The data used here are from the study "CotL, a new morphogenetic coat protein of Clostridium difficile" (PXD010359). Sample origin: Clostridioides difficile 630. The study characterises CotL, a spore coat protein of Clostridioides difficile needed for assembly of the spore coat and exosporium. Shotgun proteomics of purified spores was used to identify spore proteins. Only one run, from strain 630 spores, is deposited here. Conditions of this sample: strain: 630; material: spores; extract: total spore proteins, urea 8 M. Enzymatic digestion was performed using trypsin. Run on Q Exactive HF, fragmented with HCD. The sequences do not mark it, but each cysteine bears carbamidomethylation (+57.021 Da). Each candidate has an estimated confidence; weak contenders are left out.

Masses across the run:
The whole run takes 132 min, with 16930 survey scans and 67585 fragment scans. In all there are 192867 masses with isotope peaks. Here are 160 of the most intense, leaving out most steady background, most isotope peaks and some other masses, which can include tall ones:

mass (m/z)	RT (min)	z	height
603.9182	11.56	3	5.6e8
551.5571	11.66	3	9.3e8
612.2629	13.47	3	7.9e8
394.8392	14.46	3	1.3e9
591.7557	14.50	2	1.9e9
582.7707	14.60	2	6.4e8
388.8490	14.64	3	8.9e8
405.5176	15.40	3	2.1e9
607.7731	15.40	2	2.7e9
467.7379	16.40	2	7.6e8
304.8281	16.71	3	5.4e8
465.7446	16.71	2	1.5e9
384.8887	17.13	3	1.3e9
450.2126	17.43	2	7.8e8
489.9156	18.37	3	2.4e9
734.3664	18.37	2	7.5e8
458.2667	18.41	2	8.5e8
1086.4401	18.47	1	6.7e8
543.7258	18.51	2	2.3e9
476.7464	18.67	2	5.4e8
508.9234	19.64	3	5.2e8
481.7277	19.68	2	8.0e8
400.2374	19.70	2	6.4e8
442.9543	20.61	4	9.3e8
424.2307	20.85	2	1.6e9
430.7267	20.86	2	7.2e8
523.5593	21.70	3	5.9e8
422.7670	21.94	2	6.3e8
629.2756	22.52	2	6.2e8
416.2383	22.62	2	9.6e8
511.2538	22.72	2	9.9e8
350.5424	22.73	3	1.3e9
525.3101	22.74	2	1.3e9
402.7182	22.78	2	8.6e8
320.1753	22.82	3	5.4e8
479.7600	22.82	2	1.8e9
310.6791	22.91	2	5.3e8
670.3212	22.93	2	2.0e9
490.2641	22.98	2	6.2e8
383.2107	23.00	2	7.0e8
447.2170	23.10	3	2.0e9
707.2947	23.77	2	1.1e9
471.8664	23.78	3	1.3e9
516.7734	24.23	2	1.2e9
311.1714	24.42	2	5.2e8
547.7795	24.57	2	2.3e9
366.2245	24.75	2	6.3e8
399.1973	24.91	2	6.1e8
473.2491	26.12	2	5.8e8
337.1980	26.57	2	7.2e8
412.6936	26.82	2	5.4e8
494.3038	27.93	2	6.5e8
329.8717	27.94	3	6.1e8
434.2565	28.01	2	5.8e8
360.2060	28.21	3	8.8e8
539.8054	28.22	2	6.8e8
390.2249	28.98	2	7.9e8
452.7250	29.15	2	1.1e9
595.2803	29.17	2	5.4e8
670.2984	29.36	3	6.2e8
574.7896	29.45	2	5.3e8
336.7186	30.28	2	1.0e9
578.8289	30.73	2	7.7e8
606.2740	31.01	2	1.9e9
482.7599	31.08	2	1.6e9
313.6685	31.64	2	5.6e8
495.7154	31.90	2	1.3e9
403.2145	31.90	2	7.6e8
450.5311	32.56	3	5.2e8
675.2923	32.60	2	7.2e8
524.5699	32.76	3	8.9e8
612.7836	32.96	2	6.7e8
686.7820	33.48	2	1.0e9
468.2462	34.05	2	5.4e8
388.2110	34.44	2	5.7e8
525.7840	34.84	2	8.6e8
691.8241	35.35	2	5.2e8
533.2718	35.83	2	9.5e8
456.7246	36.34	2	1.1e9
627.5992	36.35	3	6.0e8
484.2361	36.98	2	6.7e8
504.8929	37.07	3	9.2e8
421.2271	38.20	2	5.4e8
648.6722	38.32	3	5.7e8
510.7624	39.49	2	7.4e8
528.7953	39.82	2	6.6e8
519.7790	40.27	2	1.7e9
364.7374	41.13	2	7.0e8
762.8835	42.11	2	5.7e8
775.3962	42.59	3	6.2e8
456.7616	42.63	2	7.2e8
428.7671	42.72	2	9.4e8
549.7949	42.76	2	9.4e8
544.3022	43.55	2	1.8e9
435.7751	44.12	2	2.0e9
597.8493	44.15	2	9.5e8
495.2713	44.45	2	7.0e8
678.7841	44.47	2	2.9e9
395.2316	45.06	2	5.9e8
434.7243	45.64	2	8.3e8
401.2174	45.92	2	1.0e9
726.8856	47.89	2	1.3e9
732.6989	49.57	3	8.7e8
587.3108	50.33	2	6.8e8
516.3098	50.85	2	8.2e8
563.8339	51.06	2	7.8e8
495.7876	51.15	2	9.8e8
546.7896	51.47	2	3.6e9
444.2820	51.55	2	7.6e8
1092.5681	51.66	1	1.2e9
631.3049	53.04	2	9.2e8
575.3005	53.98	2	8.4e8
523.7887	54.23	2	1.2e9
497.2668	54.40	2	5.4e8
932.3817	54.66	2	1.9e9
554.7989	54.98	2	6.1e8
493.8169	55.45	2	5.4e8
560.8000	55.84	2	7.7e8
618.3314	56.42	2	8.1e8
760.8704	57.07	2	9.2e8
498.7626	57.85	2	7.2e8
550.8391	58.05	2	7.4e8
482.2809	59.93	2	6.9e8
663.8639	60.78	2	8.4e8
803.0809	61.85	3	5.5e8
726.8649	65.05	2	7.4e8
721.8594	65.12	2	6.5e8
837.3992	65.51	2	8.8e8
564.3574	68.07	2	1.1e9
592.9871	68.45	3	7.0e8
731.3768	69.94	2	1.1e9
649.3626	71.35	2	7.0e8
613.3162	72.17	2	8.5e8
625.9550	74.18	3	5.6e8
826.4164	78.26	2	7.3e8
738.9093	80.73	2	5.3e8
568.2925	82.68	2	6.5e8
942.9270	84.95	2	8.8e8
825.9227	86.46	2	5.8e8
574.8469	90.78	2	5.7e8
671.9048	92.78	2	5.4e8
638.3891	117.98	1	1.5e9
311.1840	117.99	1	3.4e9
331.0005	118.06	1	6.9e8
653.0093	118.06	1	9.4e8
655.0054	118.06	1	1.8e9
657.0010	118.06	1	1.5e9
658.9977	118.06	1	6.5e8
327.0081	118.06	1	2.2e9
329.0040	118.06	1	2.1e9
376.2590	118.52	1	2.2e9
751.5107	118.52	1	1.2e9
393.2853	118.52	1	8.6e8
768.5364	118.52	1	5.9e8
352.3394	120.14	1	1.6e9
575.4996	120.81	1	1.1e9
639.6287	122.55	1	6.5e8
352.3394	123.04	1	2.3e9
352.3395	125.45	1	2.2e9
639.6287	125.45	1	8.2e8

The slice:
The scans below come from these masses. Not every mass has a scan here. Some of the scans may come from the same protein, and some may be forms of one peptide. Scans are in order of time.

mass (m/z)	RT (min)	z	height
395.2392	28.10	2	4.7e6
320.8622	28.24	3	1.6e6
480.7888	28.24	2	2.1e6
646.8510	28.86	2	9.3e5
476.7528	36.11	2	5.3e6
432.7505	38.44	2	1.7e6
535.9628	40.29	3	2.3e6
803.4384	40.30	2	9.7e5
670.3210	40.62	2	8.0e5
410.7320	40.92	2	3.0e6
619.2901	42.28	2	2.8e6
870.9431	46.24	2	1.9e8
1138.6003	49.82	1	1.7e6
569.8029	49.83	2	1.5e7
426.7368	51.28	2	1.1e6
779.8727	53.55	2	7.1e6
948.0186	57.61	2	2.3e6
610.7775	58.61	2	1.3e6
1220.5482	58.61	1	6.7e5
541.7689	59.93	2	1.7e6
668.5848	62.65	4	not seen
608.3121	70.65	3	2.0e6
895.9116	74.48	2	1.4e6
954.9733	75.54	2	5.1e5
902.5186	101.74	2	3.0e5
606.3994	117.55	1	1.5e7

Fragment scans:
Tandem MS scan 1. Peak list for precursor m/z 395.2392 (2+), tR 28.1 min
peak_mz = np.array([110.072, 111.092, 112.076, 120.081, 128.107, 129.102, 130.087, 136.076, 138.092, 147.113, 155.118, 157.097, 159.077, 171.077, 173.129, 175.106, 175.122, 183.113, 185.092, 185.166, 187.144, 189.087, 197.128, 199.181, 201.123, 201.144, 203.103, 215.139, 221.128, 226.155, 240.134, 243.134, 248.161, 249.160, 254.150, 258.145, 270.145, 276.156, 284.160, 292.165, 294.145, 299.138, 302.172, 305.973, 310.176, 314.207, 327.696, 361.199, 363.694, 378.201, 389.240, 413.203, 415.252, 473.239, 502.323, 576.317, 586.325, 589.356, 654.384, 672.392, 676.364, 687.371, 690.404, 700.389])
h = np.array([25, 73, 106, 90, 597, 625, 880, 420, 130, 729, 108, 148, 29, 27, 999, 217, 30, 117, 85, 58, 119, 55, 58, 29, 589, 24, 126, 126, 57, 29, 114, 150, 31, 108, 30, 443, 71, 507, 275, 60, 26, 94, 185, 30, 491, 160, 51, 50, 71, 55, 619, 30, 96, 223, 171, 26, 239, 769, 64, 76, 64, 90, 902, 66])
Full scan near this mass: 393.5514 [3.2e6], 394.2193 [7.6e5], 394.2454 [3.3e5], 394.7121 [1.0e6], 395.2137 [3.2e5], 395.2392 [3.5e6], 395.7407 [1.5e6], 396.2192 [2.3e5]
Ions assigned: 129.102 is y1-H2O, 130.087 is y1-NH3, 147.113 is y1, 171.077 is int(TS-H2O), 173.129 is a2, 183.113 is b2-H2O, 189.087 is int(TS), 201.123 is b2, 215.139 is int(IE-CO), 243.134 is int(IE), 258.145 is y2-H2O, 270.145 is b3-H2O, 276.156 is y2, 284.160 is int(TSI-H2O), 302.172 is int(TSI), 314.207 is int(SII), 389.240 is y3, 415.252 is int(TSII), 502.323 is y4, 589.356 is y5, 672.392 is y6-H2O, 690.404 is y6
Rank 1: VTSIIEK, very strong, 98%
Source protein: DNA integrity scanning protein DisA (disA, Q18CB2)

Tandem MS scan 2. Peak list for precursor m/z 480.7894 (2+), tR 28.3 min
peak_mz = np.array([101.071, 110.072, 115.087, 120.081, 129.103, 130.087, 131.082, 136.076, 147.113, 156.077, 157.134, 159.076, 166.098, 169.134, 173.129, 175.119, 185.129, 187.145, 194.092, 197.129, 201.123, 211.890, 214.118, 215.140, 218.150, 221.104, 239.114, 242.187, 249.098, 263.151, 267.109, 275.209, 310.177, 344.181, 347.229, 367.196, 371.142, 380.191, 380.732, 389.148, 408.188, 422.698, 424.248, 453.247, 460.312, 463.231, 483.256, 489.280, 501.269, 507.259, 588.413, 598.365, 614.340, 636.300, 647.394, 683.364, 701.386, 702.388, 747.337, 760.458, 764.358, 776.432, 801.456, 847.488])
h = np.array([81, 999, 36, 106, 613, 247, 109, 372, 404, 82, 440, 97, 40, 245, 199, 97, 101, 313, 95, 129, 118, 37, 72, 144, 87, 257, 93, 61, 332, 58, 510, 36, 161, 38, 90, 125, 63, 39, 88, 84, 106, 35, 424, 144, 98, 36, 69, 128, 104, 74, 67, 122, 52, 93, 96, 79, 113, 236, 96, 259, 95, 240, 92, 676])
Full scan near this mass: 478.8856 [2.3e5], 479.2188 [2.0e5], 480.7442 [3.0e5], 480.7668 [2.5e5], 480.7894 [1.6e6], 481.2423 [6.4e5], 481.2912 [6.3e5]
Ions assigned: 129.103 is y1-H2O, 130.087 is y1-NH3, 147.113 is y1, 173.129 is a2, 201.123 is b2, 242.187 is y2-H2O, 347.229 is y3, 380.732 is y7 2+, 424.248 is y8 2+, 460.312 is y4, 483.256 is b5-H2O, 501.269 is b5, 588.413 is y5, 701.386 is b7, 760.458 is y7, 847.488 is y8
Rank 1: ISGDKLSLK, very strong, 99%
Source protein: Sporulation protein yqfc (CD630_24430, Q182D0)

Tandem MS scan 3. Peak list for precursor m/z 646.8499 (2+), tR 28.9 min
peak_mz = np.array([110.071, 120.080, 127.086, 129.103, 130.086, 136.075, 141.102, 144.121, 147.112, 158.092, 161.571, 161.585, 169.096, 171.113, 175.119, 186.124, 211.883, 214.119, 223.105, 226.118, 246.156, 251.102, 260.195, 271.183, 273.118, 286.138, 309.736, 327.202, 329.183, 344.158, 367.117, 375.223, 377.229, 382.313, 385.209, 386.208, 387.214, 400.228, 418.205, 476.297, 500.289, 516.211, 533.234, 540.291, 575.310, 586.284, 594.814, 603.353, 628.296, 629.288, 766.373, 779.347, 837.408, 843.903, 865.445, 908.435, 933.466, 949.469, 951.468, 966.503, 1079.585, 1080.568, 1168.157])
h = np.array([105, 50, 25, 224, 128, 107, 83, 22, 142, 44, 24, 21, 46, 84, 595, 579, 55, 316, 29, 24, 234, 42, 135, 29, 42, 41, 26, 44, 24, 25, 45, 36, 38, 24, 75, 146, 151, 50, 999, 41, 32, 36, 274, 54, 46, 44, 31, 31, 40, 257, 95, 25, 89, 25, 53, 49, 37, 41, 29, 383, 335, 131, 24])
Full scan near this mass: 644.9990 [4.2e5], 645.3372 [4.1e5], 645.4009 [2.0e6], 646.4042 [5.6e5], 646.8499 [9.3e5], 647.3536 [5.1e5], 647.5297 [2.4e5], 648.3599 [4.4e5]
Ions assigned: 129.103 is y1-H2O, 130.086 is y1-NH3, 136.075 is immonium Y, 147.112 is y1, 186.124 is a2, 214.119 is b2, 327.202 is b3, 540.291 is y9 2+, 586.284 is y5-NH3, 766.373 is y6, 865.445 is y7, 949.469 is y8-NH3, 966.503 is y8, 1079.585 is y9
Rank 1: NVITVYRGNEK, moderate, 70% or none of these, very weak, 30%
Source protein: DNA integrity scanning protein DisA (disA, Q18CB2), if the peptide is right

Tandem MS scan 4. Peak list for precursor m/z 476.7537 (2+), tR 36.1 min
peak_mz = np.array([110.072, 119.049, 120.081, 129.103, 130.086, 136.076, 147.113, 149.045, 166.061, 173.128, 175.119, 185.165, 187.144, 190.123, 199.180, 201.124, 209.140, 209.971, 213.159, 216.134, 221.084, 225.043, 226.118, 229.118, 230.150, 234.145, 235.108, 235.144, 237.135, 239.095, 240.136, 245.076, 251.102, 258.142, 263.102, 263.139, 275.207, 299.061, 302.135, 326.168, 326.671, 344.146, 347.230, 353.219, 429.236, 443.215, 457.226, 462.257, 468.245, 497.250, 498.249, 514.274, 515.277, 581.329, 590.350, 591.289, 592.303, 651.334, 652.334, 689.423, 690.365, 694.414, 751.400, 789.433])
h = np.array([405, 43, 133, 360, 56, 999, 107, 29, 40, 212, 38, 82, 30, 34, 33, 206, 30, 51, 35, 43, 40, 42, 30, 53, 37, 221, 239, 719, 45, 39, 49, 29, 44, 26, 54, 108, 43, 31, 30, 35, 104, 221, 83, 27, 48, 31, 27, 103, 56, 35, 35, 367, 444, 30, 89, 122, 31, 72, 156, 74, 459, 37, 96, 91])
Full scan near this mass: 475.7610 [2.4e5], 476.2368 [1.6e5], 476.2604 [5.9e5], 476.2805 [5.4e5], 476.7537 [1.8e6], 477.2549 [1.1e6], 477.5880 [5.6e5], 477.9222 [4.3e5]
Ions assigned: 129.103 is y1-H2O, 130.086 is y1-NH3, 136.076 is immonium Y, 147.113 is y1, 173.128 is int(IS-CO), 201.124 is int(IS), 216.134 is y2-H2O, 229.118 is int(VE), 234.145 is y2, 235.144 is a2, 245.076 is int(ED), 263.139 is b2, 344.146 is int(VED), 347.230 is y3, 443.215 is int(VVED), 457.226 is int(VEDI), 462.257 is y4, 468.245 is parent-NH3 2+, 690.365 is y6, 789.433 is y7
Rank 1: YVVEDISK, very strong, 99%
Source protein: DNA integrity scanning protein DisA (disA, Q18CB2)

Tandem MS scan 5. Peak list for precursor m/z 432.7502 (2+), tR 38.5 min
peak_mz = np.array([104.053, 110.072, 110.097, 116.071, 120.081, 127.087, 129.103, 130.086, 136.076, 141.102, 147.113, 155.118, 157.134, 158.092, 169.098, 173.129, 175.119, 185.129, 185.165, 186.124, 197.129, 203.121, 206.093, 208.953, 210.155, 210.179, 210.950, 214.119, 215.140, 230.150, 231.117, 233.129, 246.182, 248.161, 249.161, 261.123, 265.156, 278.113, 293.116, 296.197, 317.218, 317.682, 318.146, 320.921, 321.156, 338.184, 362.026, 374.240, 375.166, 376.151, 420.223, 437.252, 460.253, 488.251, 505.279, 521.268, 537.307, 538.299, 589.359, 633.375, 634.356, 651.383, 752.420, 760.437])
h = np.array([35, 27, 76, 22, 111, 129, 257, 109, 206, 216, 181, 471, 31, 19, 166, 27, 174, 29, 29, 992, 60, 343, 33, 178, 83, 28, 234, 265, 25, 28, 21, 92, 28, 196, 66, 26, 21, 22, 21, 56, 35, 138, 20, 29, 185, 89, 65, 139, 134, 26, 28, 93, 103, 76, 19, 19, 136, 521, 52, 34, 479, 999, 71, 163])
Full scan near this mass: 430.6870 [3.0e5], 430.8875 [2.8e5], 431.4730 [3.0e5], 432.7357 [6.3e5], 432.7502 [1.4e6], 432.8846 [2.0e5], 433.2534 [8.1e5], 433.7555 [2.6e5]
Ions assigned: 136.076 is immonium Y, 158.092 is y1-NH3, 175.119 is y1, 186.124 is a2, 197.129 is int(IT-H2O), 214.119 is b2, 215.140 is int(IT), 317.682 is y5-NH3 2+, 321.156 is y2-NH3, 338.184 is y2, 420.223 is y3-NH3, 437.252 is y3, 521.268 is y4-NH3, 538.299 is y4, 633.375 is y5-H2O, 634.356 is y5-NH3, 651.383 is y5
Rank 1: NVITVYR, very strong, 99%
Source protein: DNA integrity scanning protein DisA (disA, Q18CB2)

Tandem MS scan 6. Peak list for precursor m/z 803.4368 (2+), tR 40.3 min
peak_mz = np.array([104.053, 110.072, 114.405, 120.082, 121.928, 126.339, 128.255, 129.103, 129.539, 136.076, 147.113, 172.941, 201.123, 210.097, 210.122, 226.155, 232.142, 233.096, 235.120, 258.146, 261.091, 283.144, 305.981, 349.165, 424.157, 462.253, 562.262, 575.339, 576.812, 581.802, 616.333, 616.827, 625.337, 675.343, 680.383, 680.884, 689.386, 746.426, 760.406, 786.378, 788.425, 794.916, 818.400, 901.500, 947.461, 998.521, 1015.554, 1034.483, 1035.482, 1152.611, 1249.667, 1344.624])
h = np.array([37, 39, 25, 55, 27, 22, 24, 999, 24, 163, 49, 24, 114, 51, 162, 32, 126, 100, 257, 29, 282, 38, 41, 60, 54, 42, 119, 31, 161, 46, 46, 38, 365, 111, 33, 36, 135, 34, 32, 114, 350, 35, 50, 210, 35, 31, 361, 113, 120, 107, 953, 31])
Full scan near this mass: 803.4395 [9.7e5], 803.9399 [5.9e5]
Ions assigned: 110.072 is immonium H, 201.123 is a2, 226.155 is int(KP), 232.142 is y2, 235.120 is int(PH), 349.165 is int(PHN), 562.262 is y5, 576.812 is y10 2+, 616.333 is y11-H2O 2+, 616.827 is y11-NH3 2+, 625.337 is y11 2+, 675.343 is y6, 680.383 is y12-H2O 2+, 680.884 is y12-H2O 2+ M+1, 689.386 is y12 2+, 788.425 is y7, 794.916 is parent-NH3 2+, 901.500 is y8, 998.521 is y9-NH3, 1015.554 is y9, 1152.611 is y10, 1249.667 is y11
Rank 1: DIKPHNILISNEGR, very strong, 99%
Source protein: non-specific serine/threonine protein kinase (stk, Q182R7)

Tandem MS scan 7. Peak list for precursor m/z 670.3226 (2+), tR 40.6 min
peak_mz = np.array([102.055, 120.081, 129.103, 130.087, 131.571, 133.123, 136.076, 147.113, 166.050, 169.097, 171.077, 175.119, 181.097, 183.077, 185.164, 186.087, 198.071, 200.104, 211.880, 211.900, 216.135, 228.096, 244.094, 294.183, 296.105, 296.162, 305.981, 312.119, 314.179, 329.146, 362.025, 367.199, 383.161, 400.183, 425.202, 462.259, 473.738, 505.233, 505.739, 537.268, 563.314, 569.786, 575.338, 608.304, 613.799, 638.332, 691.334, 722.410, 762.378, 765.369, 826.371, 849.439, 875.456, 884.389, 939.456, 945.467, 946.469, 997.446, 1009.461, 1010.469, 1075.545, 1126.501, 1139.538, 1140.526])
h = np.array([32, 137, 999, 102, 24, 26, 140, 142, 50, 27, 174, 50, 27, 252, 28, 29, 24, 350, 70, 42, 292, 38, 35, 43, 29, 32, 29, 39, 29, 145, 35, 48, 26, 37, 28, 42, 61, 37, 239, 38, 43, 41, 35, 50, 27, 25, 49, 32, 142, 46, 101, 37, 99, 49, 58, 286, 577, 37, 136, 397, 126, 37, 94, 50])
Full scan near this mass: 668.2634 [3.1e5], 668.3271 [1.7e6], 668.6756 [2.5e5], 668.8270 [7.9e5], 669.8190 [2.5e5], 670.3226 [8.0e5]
Ions assigned: 102.055 is immonium E, 120.081 is immonium F, 129.103 is y1-H2O, 130.087 is y1-NH3, 147.113 is y1, 183.077 is b2-NH3, 200.104 is b2, 294.183 is y2, 312.119 is b3-NH3, 329.146 is b3, 383.161 is b4-NH3, 400.183 is b4, 537.268 is y4, 608.304 is y5, 762.378 is y7-CH4SO, 826.371 is y7, 939.456 is y8, 1075.545 is y10-CH4SO, 1139.538 is y10
Rank 1: AQEALAM[Oxidation]ANEFK picked at isotope +1, very strong, 99%
Source protein: Diguanylate kinase signaling protein (CD630_33650, Q180L1)

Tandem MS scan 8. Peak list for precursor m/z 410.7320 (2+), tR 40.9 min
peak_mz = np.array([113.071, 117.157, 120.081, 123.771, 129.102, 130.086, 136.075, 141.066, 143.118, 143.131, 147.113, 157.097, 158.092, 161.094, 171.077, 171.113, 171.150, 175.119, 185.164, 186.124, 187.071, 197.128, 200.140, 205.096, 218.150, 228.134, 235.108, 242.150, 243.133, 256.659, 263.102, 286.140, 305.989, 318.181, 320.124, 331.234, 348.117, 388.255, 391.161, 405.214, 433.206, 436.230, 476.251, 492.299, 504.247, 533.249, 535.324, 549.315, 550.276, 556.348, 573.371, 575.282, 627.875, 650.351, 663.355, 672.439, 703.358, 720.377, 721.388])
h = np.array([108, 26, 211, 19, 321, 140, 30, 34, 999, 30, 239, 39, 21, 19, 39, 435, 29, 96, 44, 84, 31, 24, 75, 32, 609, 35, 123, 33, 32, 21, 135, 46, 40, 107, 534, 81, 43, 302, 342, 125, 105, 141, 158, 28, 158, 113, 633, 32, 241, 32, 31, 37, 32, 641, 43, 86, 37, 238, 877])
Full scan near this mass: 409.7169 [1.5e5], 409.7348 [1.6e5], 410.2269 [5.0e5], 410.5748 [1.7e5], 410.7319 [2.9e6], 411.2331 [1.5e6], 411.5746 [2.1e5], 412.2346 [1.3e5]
Ions assigned: 120.081 is immonium F, 129.102 is y1-H2O, 130.086 is y1-NH3, 143.118 is a2, 147.113 is y1, 171.113 is b2, 187.071 is int(AD), 200.140 is y2-H2O, 205.096 is int(FG), 218.150 is y2, 235.108 is int(DF-CO), 242.150 is int(GIA), 263.102 is int(DF), 286.140 is b3, 318.181 is int(FGI), 320.124 is int(DFG), 331.234 is y3, 388.255 is y4, 391.161 is int(ADFG), 405.214 is a4, 433.206 is b4, 535.324 is y5, 650.351 is y6, 721.388 is y7
Rank 1: VADFGIAK, very strong, 99%
Source protein: non-specific serine/threonine protein kinase (stk, Q182R7)

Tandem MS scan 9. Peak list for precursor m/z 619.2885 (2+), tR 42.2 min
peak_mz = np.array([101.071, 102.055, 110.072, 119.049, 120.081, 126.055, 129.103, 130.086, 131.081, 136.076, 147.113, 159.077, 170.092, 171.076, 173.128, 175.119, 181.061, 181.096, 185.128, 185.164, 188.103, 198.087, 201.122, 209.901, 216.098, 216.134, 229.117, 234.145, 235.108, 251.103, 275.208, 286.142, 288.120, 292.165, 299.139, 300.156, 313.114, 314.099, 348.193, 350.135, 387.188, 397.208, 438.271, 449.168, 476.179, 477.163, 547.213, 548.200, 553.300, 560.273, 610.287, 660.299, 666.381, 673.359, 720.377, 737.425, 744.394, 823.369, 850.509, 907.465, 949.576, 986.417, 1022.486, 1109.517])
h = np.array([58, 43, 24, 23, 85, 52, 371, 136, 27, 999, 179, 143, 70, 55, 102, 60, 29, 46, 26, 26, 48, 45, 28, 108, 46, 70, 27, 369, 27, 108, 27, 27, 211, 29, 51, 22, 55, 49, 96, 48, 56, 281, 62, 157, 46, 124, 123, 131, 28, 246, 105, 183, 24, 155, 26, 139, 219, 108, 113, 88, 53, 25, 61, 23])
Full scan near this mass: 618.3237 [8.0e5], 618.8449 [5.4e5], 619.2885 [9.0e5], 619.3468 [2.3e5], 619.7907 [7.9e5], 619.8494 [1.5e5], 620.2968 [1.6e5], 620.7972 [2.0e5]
Ions assigned: 101.071 is a1, 129.103 is y1-H2O, 130.086 is y1-NH3, 136.076 is immonium Y, 147.113 is y1, 185.128 is int(AL), 188.103 is a2, 198.087 is b2-H2O, 216.098 is b2, 216.134 is y2-H2O, 234.145 is y2, 235.108 is int(YA), 251.103 is int(YS), 313.114 is b3-H2O, 314.099 is b3-NH3, 348.193 is int(YAL), 350.135 is int(DYA), 397.208 is y3, 476.179 is b4-H2O, 477.163 is b4-NH3, 547.213 is b5-H2O, 548.200 is b5-NH3, 560.273 is y4, 610.287 is parent-H2O 2+, 660.299 is b6-H2O, 673.359 is y5, 744.394 is y6, 823.369 is b7-H2O, 907.465 is y7, 1022.486 is y8, 1109.517 is y9
Rank 1: QSDYALYYSK, very strong, 99%
Source protein: Diguanylate kinase signaling protein (CD630_33650, Q180L1)

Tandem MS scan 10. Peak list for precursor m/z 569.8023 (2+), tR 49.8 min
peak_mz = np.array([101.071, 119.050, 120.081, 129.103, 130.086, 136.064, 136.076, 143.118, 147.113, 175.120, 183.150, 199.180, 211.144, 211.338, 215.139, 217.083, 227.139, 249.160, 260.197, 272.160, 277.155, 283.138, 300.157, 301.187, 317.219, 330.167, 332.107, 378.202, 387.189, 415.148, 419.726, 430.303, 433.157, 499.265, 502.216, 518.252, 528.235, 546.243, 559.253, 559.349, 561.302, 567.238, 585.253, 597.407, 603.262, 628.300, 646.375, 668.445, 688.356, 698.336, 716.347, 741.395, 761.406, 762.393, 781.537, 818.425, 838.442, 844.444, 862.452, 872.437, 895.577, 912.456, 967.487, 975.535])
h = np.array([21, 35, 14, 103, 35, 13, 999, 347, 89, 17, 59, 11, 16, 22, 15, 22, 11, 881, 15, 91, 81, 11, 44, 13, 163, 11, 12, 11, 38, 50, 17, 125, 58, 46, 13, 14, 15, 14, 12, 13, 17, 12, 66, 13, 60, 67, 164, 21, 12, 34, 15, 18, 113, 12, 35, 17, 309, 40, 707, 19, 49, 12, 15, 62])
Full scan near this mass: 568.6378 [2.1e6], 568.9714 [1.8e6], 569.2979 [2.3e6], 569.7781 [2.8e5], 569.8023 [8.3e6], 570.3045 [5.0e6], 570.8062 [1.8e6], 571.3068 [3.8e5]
Ions assigned: 129.103 is y1-H2O, 130.086 is y1-NH3, 136.076 is immonium Y, 147.113 is y1, 215.139 is int(IT), 217.083 is int(TD), 249.160 is a2, 260.197 is y2, 277.155 is b2, 300.157 is int(EIG), 317.219 is y3, 330.167 is int(ITD), 332.107 is int(DSE), 378.202 is b3, 387.189 is int(SEIG), 430.303 is y4, 433.157 is int(TDSE), 559.349 is y5, 646.375 is y6, 761.406 is y7, 844.444 is y8-H2O, 862.452 is y8, 975.535 is y9
Rank 1: YITDSEIGIK, very strong, 99%
Source protein: Sporulation protein yqfc (CD630_24430, Q182D0)

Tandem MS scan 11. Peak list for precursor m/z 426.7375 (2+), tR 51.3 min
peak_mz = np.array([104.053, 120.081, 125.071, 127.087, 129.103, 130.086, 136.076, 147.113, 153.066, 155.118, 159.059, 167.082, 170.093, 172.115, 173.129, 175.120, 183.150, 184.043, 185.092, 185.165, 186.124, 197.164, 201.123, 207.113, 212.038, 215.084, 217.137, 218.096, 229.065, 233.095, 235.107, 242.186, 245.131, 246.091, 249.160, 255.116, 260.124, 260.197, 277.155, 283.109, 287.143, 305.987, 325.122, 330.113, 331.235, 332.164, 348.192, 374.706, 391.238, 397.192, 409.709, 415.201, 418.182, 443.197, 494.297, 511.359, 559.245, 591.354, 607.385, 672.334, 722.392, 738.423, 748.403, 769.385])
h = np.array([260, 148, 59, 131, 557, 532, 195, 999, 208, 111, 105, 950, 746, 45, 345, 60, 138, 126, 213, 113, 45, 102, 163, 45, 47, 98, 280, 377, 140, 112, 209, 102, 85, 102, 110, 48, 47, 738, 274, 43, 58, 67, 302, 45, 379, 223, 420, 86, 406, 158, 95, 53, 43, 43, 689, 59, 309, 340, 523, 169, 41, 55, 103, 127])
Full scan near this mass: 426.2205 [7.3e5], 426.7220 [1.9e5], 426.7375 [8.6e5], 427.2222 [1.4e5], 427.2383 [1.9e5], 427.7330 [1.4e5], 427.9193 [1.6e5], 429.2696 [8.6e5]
Ions assigned: 104.053 is immonium M, 129.103 is y1-H2O, 130.086 is y1-NH3, 136.076 is immonium Y, 147.113 is y1, 218.096 is a2, 229.065 is b2-NH3, 242.186 is y2-H2O, 246.091 is b2, 260.197 is y2, 331.235 is y3, 348.192 is int(LYA), 494.297 is y4, 607.385 is y5, 738.423 is y6
Rank 1: NMLYALK, very strong, 99%
Source protein: DNA integrity scanning protein DisA (disA, Q18CB2)

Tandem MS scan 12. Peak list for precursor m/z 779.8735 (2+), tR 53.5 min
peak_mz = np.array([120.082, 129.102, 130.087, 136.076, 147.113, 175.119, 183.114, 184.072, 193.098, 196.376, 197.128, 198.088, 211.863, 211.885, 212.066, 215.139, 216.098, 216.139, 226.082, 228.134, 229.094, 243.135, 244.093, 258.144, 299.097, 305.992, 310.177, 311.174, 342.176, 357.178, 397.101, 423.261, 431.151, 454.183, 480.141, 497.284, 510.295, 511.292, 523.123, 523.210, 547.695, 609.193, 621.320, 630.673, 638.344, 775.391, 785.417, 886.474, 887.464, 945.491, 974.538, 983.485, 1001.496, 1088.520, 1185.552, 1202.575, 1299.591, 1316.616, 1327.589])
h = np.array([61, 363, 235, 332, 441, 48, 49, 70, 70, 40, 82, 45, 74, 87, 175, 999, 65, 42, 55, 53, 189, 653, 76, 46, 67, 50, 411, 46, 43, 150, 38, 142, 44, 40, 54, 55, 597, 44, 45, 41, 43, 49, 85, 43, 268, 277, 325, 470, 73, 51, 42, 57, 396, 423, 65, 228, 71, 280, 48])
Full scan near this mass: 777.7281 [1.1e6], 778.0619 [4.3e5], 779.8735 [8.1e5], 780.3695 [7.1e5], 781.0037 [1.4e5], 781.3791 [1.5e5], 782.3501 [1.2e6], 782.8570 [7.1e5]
Ions assigned: 120.082 is immonium F, 129.102 is y1-H2O, 130.087 is y1-NH3, 136.076 is immonium Y, 147.113 is y1, 198.088 is int(QS-H2O), 215.139 is a2, 216.098 is int(QS), 226.082 is int(EN-H2O), 229.094 is int(NN), 243.135 is b2, 244.093 is int(EN), 310.177 is y2, 357.178 is b3, 423.261 is y3, 431.151 is int(NNSD), 510.295 is y4, 621.320 is y5-NH3, 785.417 is y6, 886.474 is y7, 983.485 is y8-H2O, 1001.496 is y8, 1088.520 is y9, 1185.552 is y10-NH3, 1202.575 is y10, 1299.591 is y11-NH3, 1316.616 is y11
Rank 1: LENNSDTFQSLYK, very strong, 99%
Source protein: Diguanylate kinase signaling protein (CD630_33650, Q180L1)

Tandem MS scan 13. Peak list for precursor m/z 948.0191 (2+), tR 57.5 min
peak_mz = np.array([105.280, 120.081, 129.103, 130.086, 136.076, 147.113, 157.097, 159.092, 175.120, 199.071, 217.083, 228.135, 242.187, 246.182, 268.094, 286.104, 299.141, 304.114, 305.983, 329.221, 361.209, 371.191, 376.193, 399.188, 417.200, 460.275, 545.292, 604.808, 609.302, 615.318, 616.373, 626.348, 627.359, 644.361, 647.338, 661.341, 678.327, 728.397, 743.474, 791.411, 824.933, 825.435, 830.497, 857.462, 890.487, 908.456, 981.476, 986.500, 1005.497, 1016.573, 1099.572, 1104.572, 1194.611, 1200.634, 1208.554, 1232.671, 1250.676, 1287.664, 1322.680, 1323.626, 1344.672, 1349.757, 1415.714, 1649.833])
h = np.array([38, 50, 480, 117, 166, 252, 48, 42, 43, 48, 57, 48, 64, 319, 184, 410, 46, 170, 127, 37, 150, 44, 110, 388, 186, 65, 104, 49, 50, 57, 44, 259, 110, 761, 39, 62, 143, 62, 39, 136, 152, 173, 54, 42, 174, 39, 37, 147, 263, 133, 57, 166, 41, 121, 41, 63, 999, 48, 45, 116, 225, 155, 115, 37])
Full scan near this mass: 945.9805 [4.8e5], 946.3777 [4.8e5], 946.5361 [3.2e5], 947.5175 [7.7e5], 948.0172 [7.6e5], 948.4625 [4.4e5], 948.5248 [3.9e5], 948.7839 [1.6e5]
Ions assigned: nothing assigned
Rank 1: no reliable match

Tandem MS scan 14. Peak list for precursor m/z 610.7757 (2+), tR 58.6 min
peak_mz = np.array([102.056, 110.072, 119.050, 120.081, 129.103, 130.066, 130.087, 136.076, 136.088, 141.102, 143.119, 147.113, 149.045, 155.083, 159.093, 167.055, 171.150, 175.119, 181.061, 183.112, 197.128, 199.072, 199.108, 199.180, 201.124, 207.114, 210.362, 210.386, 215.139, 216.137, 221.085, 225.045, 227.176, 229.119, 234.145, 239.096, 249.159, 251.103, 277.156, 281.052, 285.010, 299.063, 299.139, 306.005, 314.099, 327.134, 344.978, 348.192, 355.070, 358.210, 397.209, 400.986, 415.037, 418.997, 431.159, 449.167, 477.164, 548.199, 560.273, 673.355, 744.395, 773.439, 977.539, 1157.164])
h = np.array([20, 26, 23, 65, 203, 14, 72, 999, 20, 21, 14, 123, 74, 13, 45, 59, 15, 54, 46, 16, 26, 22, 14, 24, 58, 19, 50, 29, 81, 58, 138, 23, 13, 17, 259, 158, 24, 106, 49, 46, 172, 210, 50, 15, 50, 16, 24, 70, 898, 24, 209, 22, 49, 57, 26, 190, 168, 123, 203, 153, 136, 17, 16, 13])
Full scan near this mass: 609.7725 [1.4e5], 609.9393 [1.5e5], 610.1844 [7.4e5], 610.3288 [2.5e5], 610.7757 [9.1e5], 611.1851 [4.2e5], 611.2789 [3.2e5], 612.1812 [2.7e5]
Relative to scan 9, this peptide measures about 17.03 Da lighter. Shared peaks include scan 9's y1, y2, y3, y4, y5 and y6. Moved by the same mass: that scan's b2 to 199.072.
Ions assigned: 129.103 is y1-H2O, 130.087 is y1-NH3, 136.076 is immonium Y, 147.113 is y1, 181.061 is b2-H2O, 199.072 is b2, 216.137 is y2-H2O, 234.145 is y2, 249.159 is int(LY-CO), 251.103 is int(YS), 277.156 is int(LY), 299.139 is int(YY-CO), 314.099 is b3, 327.134 is int(YY), 348.192 is int(YAL), 397.209 is y3, 449.167 is a4, 477.164 is b4, 548.199 is b5, 560.273 is y4, 673.355 is y5, 744.395 is y6
Rank 1: [Gln->pyro-Glu]-QSDYALYYSK, very strong, 99%
Source protein: Diguanylate kinase signaling protein (CD630_33650, Q180L1)

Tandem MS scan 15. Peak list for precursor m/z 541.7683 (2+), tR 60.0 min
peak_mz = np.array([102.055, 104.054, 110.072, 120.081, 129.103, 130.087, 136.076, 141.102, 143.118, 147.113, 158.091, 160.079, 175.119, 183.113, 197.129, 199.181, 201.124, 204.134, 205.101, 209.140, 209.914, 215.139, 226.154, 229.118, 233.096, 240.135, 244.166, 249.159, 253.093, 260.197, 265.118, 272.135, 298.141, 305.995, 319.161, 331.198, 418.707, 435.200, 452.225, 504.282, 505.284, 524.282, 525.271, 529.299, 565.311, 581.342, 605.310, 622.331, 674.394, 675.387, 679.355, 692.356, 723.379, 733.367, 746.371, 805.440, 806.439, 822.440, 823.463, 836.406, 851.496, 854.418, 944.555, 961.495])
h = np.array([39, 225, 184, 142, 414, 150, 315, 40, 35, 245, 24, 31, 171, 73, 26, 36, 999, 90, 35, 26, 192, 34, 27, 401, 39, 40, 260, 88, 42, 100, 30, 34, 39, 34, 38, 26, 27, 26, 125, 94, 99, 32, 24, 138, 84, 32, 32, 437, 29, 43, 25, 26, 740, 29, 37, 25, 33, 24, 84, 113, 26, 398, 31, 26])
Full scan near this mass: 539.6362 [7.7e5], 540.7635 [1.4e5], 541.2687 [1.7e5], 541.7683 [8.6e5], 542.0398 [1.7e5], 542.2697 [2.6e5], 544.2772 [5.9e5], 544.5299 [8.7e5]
Ions assigned: 104.054 is immonium M, 136.076 is immonium Y, 158.091 is y1-NH3, 175.119 is y1, 201.124 is a2, 205.101 is int(MT-CO), 229.118 is b2, 233.096 is int(MT), 272.135 is y2-NH3, 418.707 is y7-H2O 2+, 435.200 is y3-NH3, 452.225 is y3, 565.311 is y4, 605.310 is y5-NH3, 622.331 is y5, 723.379 is y6, 836.406 is y7-H2O, 854.418 is y7
Rank 1: DLMTGLYNR, very strong, 99%
Source protein: Diguanylate kinase signaling protein (CD630_33650, Q180L1)

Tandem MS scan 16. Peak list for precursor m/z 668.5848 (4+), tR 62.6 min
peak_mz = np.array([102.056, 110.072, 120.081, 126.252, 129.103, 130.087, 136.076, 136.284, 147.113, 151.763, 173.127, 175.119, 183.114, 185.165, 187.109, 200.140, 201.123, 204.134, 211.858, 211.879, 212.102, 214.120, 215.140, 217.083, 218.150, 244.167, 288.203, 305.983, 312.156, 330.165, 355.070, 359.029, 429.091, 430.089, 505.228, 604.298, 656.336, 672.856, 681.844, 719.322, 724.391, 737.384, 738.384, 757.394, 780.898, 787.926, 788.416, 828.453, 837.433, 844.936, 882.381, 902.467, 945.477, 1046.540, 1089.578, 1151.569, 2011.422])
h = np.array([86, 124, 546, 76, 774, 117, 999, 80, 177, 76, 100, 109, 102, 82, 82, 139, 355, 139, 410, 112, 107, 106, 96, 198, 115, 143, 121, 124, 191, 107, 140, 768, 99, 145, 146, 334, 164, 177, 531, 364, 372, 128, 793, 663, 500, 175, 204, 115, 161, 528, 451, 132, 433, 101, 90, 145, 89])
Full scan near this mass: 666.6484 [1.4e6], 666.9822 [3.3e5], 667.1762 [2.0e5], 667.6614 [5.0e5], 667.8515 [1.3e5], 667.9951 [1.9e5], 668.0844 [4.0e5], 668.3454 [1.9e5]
Ions assigned: 102.056 is immonium E, 110.072 is immonium H, 129.103 is y1-H2O, 130.087 is y1-NH3, 136.076 is immonium Y, 147.113 is y1, 187.109 is y2-NH3, 204.134 is y2, 505.228 is y5, 604.298 is y6, 656.336 is b6, 681.844 is b13 2+, 719.322 is y7, 738.384 is b14 2+, 787.926 is b15 2+, 844.936 is b16 2+, 882.381 is y8, 1151.569 is b11
Rank 1: REAEAVASLSHPNIVNVYDVGEDGK picked at isotope +2, very strong, 98%
Source protein: non-specific serine/threonine protein kinase (stk, Q182R7)

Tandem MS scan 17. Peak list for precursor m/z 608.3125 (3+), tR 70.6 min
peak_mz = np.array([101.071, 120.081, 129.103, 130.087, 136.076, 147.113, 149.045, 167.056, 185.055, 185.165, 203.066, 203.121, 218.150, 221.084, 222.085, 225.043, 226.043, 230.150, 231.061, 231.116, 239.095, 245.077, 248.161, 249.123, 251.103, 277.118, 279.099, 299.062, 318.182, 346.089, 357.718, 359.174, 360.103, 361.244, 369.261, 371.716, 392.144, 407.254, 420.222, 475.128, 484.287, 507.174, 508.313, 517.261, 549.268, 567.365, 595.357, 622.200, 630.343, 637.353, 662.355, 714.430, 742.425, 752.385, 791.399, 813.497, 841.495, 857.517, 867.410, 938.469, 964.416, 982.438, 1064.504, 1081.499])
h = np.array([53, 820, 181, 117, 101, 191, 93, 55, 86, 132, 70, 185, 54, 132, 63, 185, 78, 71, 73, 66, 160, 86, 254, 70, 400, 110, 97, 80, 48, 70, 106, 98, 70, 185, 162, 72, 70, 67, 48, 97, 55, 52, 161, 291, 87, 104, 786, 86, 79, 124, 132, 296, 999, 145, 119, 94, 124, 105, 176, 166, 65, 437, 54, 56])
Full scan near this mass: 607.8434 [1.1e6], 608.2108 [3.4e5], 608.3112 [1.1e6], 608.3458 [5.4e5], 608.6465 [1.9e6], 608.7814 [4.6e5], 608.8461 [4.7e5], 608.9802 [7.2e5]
Ions assigned: 120.081 is immonium F, 129.103 is y1-H2O, 130.087 is y1-NH3, 147.113 is y1, 185.165 is a2, 203.066 is int(DD-CO), 230.150 is y2-H2O, 231.061 is int(DD), 245.077 is int(DE), 248.161 is y2, 249.123 is int(EF-CO), 277.118 is int(EF), 346.089 is int(DDD), 360.103 is int(DDE), 361.244 is y3, 369.261 is b3, 371.716 is b6 2+, 392.144 is int(DEF), 475.128 is int(DDDE), 507.174 is int(DDEF), 508.313 is y4, 567.365 is a5, 595.357 is b5, 637.353 is y5, 714.430 is a6, 742.425 is b6, 752.385 is y6, 813.497 is a7, 841.495 is b7, 867.410 is y7, 982.438 is y8, 1081.499 is y9
Rank 1: VLRPEFVDDDEFLTK, very strong, 99%
Source protein: non-specific serine/threonine protein kinase (stk, Q182R7)

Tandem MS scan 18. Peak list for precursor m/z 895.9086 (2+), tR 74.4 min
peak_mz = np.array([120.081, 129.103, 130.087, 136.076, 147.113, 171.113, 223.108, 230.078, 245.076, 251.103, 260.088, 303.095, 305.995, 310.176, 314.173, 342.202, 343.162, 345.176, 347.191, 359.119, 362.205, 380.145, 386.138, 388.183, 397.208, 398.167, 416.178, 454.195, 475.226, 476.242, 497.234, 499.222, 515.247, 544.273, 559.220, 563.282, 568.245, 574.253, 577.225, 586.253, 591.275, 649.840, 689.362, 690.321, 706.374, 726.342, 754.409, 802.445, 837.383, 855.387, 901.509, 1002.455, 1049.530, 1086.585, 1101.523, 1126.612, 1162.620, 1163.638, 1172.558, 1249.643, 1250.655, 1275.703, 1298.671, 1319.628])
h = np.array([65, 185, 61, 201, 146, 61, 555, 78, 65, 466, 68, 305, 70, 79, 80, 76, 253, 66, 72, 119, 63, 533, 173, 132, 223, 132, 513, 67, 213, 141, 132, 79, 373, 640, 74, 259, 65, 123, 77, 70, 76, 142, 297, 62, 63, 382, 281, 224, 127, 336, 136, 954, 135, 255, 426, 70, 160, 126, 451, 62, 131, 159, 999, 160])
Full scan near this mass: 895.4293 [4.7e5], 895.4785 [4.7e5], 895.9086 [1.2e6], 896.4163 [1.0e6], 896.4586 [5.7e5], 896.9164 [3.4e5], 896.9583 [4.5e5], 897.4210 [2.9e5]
Ions assigned: 120.081 is immonium F, 129.103 is y1-H2O, 130.087 is y1-NH3, 136.076 is immonium Y, 147.113 is y1, 171.113 is b2, 230.078 is int(GGD), 343.162 is b4, 345.176 is y3-NH3, 359.119 is int(GGDE), 362.205 is y3, 380.145 is int(EYS), 454.195 is b5-H2O, 476.242 is y4, 563.282 is y5, 726.342 is y6, 837.383 is y7-H2O, 855.387 is y7, 1002.455 is y8, 1101.523 is y9, 1172.558 is y10, 1319.628 is y11
Rank 1: LGGDEFAVFEYSNQSK, strong, 90%
Source protein: Diguanylate kinase signaling protein (CD630_33650, Q180L1)

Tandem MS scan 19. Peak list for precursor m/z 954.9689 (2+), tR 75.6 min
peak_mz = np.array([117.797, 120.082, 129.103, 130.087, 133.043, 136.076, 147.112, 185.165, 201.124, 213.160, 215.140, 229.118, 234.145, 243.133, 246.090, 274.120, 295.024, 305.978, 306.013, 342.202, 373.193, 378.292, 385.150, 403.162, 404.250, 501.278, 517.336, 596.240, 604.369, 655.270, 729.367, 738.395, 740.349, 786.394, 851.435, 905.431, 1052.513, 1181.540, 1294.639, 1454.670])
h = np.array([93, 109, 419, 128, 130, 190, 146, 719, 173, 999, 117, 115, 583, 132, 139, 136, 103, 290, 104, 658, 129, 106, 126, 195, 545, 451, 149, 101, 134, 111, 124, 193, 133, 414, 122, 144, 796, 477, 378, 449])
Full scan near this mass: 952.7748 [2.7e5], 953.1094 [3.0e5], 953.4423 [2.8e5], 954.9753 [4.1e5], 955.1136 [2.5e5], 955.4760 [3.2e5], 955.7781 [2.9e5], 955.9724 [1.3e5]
Ions assigned: 129.103 is y1-H2O, 130.087 is y1-NH3, 133.043 is immonium C(cam), 147.112 is y1, 185.165 is a2, 201.124 is int(SI), 213.160 is b2, 215.140 is int(LE-CO), 234.145 is y2, 243.133 is int(LE), 274.120 is int(LC), 342.202 is b3, 403.162 is int(ELC), 404.250 is y4, 517.336 is y5, 604.369 is y6, 851.435 is y8, 905.431 is y16 2+, 1052.513 is y10, 1181.540 is y11, 1294.639 is y12, 1454.670 is y13
Rank 1: VLELCLESNSCSIGISK, strong, 90%
Source protein: Diguanylate kinase signaling protein (CD630_33650, Q180L1)

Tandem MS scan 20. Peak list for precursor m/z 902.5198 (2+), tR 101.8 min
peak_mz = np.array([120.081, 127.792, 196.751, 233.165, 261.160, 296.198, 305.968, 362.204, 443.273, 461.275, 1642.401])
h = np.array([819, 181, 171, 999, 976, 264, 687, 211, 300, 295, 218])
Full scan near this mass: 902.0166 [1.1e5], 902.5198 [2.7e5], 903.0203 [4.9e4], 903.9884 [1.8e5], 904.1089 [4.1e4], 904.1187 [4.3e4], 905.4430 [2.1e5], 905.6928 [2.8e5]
Ions assigned: 120.081 is immonium F, 233.165 is a2, 261.160 is b2, 362.204 is y4, 443.273 is b4-H2O, 461.275 is b4
Rank 1: FIISLLDDNLALIGTGK picked at isotope +1, weak, 60% or none of these, weak, 40%
Source protein: Diguanylate kinase signaling protein (CD630_33650, Q180L1), if the peptide is right

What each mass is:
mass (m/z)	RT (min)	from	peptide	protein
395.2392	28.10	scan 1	VTSIIEK	disA
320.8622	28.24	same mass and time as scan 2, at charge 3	ISGDKLSLK	Sporulation protein yqfc (Q182D0)
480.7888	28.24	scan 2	ISGDKLSLK	Sporulation protein yqfc (Q182D0)
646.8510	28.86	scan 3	NVITVYRGNEK (uncertain)	disA, if the peptide is right
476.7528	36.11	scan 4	YVVEDISK	disA
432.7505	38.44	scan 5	NVITVYR	disA
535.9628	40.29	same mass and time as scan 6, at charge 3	DIKPHNILISNEGR	stk
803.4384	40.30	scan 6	DIKPHNILISNEGR	stk
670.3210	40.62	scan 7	AQEALAM[Oxidation]ANEFK picked at isotope +1	Diguanylate kinase signaling protein (Q180L1)
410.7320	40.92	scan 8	VADFGIAK	stk
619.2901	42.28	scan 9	QSDYALYYSK	Diguanylate kinase signaling protein (Q180L1)
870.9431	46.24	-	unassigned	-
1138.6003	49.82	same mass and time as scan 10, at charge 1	YITDSEIGIK	Sporulation protein yqfc (Q182D0)
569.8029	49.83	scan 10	YITDSEIGIK	Sporulation protein yqfc (Q182D0)
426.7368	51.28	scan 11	NMLYALK	disA
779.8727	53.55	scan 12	LENNSDTFQSLYK	Diguanylate kinase signaling protein (Q180L1)
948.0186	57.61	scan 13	unassigned	-
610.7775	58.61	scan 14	[Gln->pyro-Glu]-QSDYALYYSK	Diguanylate kinase signaling protein (Q180L1)
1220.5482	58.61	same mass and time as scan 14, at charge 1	[Gln->pyro-Glu]-QSDYALYYSK	Diguanylate kinase signaling protein (Q180L1)
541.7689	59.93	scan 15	DLMTGLYNR	Diguanylate kinase signaling protein (Q180L1)
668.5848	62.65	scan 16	REAEAVASLSHPNIVNVYDVGEDGK picked at isotope +2	stk
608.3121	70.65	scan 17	VLRPEFVDDDEFLTK	stk
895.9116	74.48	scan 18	LGGDEFAVFEYSNQSK	Diguanylate kinase signaling protein (Q180L1)
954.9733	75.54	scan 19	VLELCLESNSCSIGISK	Diguanylate kinase signaling protein (Q180L1)
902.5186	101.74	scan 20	FIISLLDDNLALIGTGK picked at isotope +1 (uncertain)	Diguanylate kinase signaling protein (Q180L1), if the peptide is right
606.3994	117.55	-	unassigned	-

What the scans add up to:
- Scans 1, 4, 5 and 11: 4 peptides of DNA integrity scanning protein DisA (disA, Q18CB2). These scans cover residues 9-15, 129-135, 140-147 and 200-206 of its 356 residues. Scan 3 may belong here too.
- Scans 2 and 10: 2 peptides of Sporulation protein yqfc (CD630_24430, Q182D0). These scans cover residues 52-70 of its 80 residues.
- Scans 6, 8, 16 and 17: 4 peptides of non-specific serine/threonine protein kinase (stk, Q182R7). These scans cover residues 40-54, 57-81, 133-146 and 150-157 of its 669 residues.
- Scans 7, 9, 12, 14, 15, 18 and 19: 6 peptides of Diguanylate kinase signaling protein (CD630_33650, Q180L1). These scans cover residues 156-167, 173-181, 244-259 and 269-308 of its 318 residues. Scan 20 may belong here too.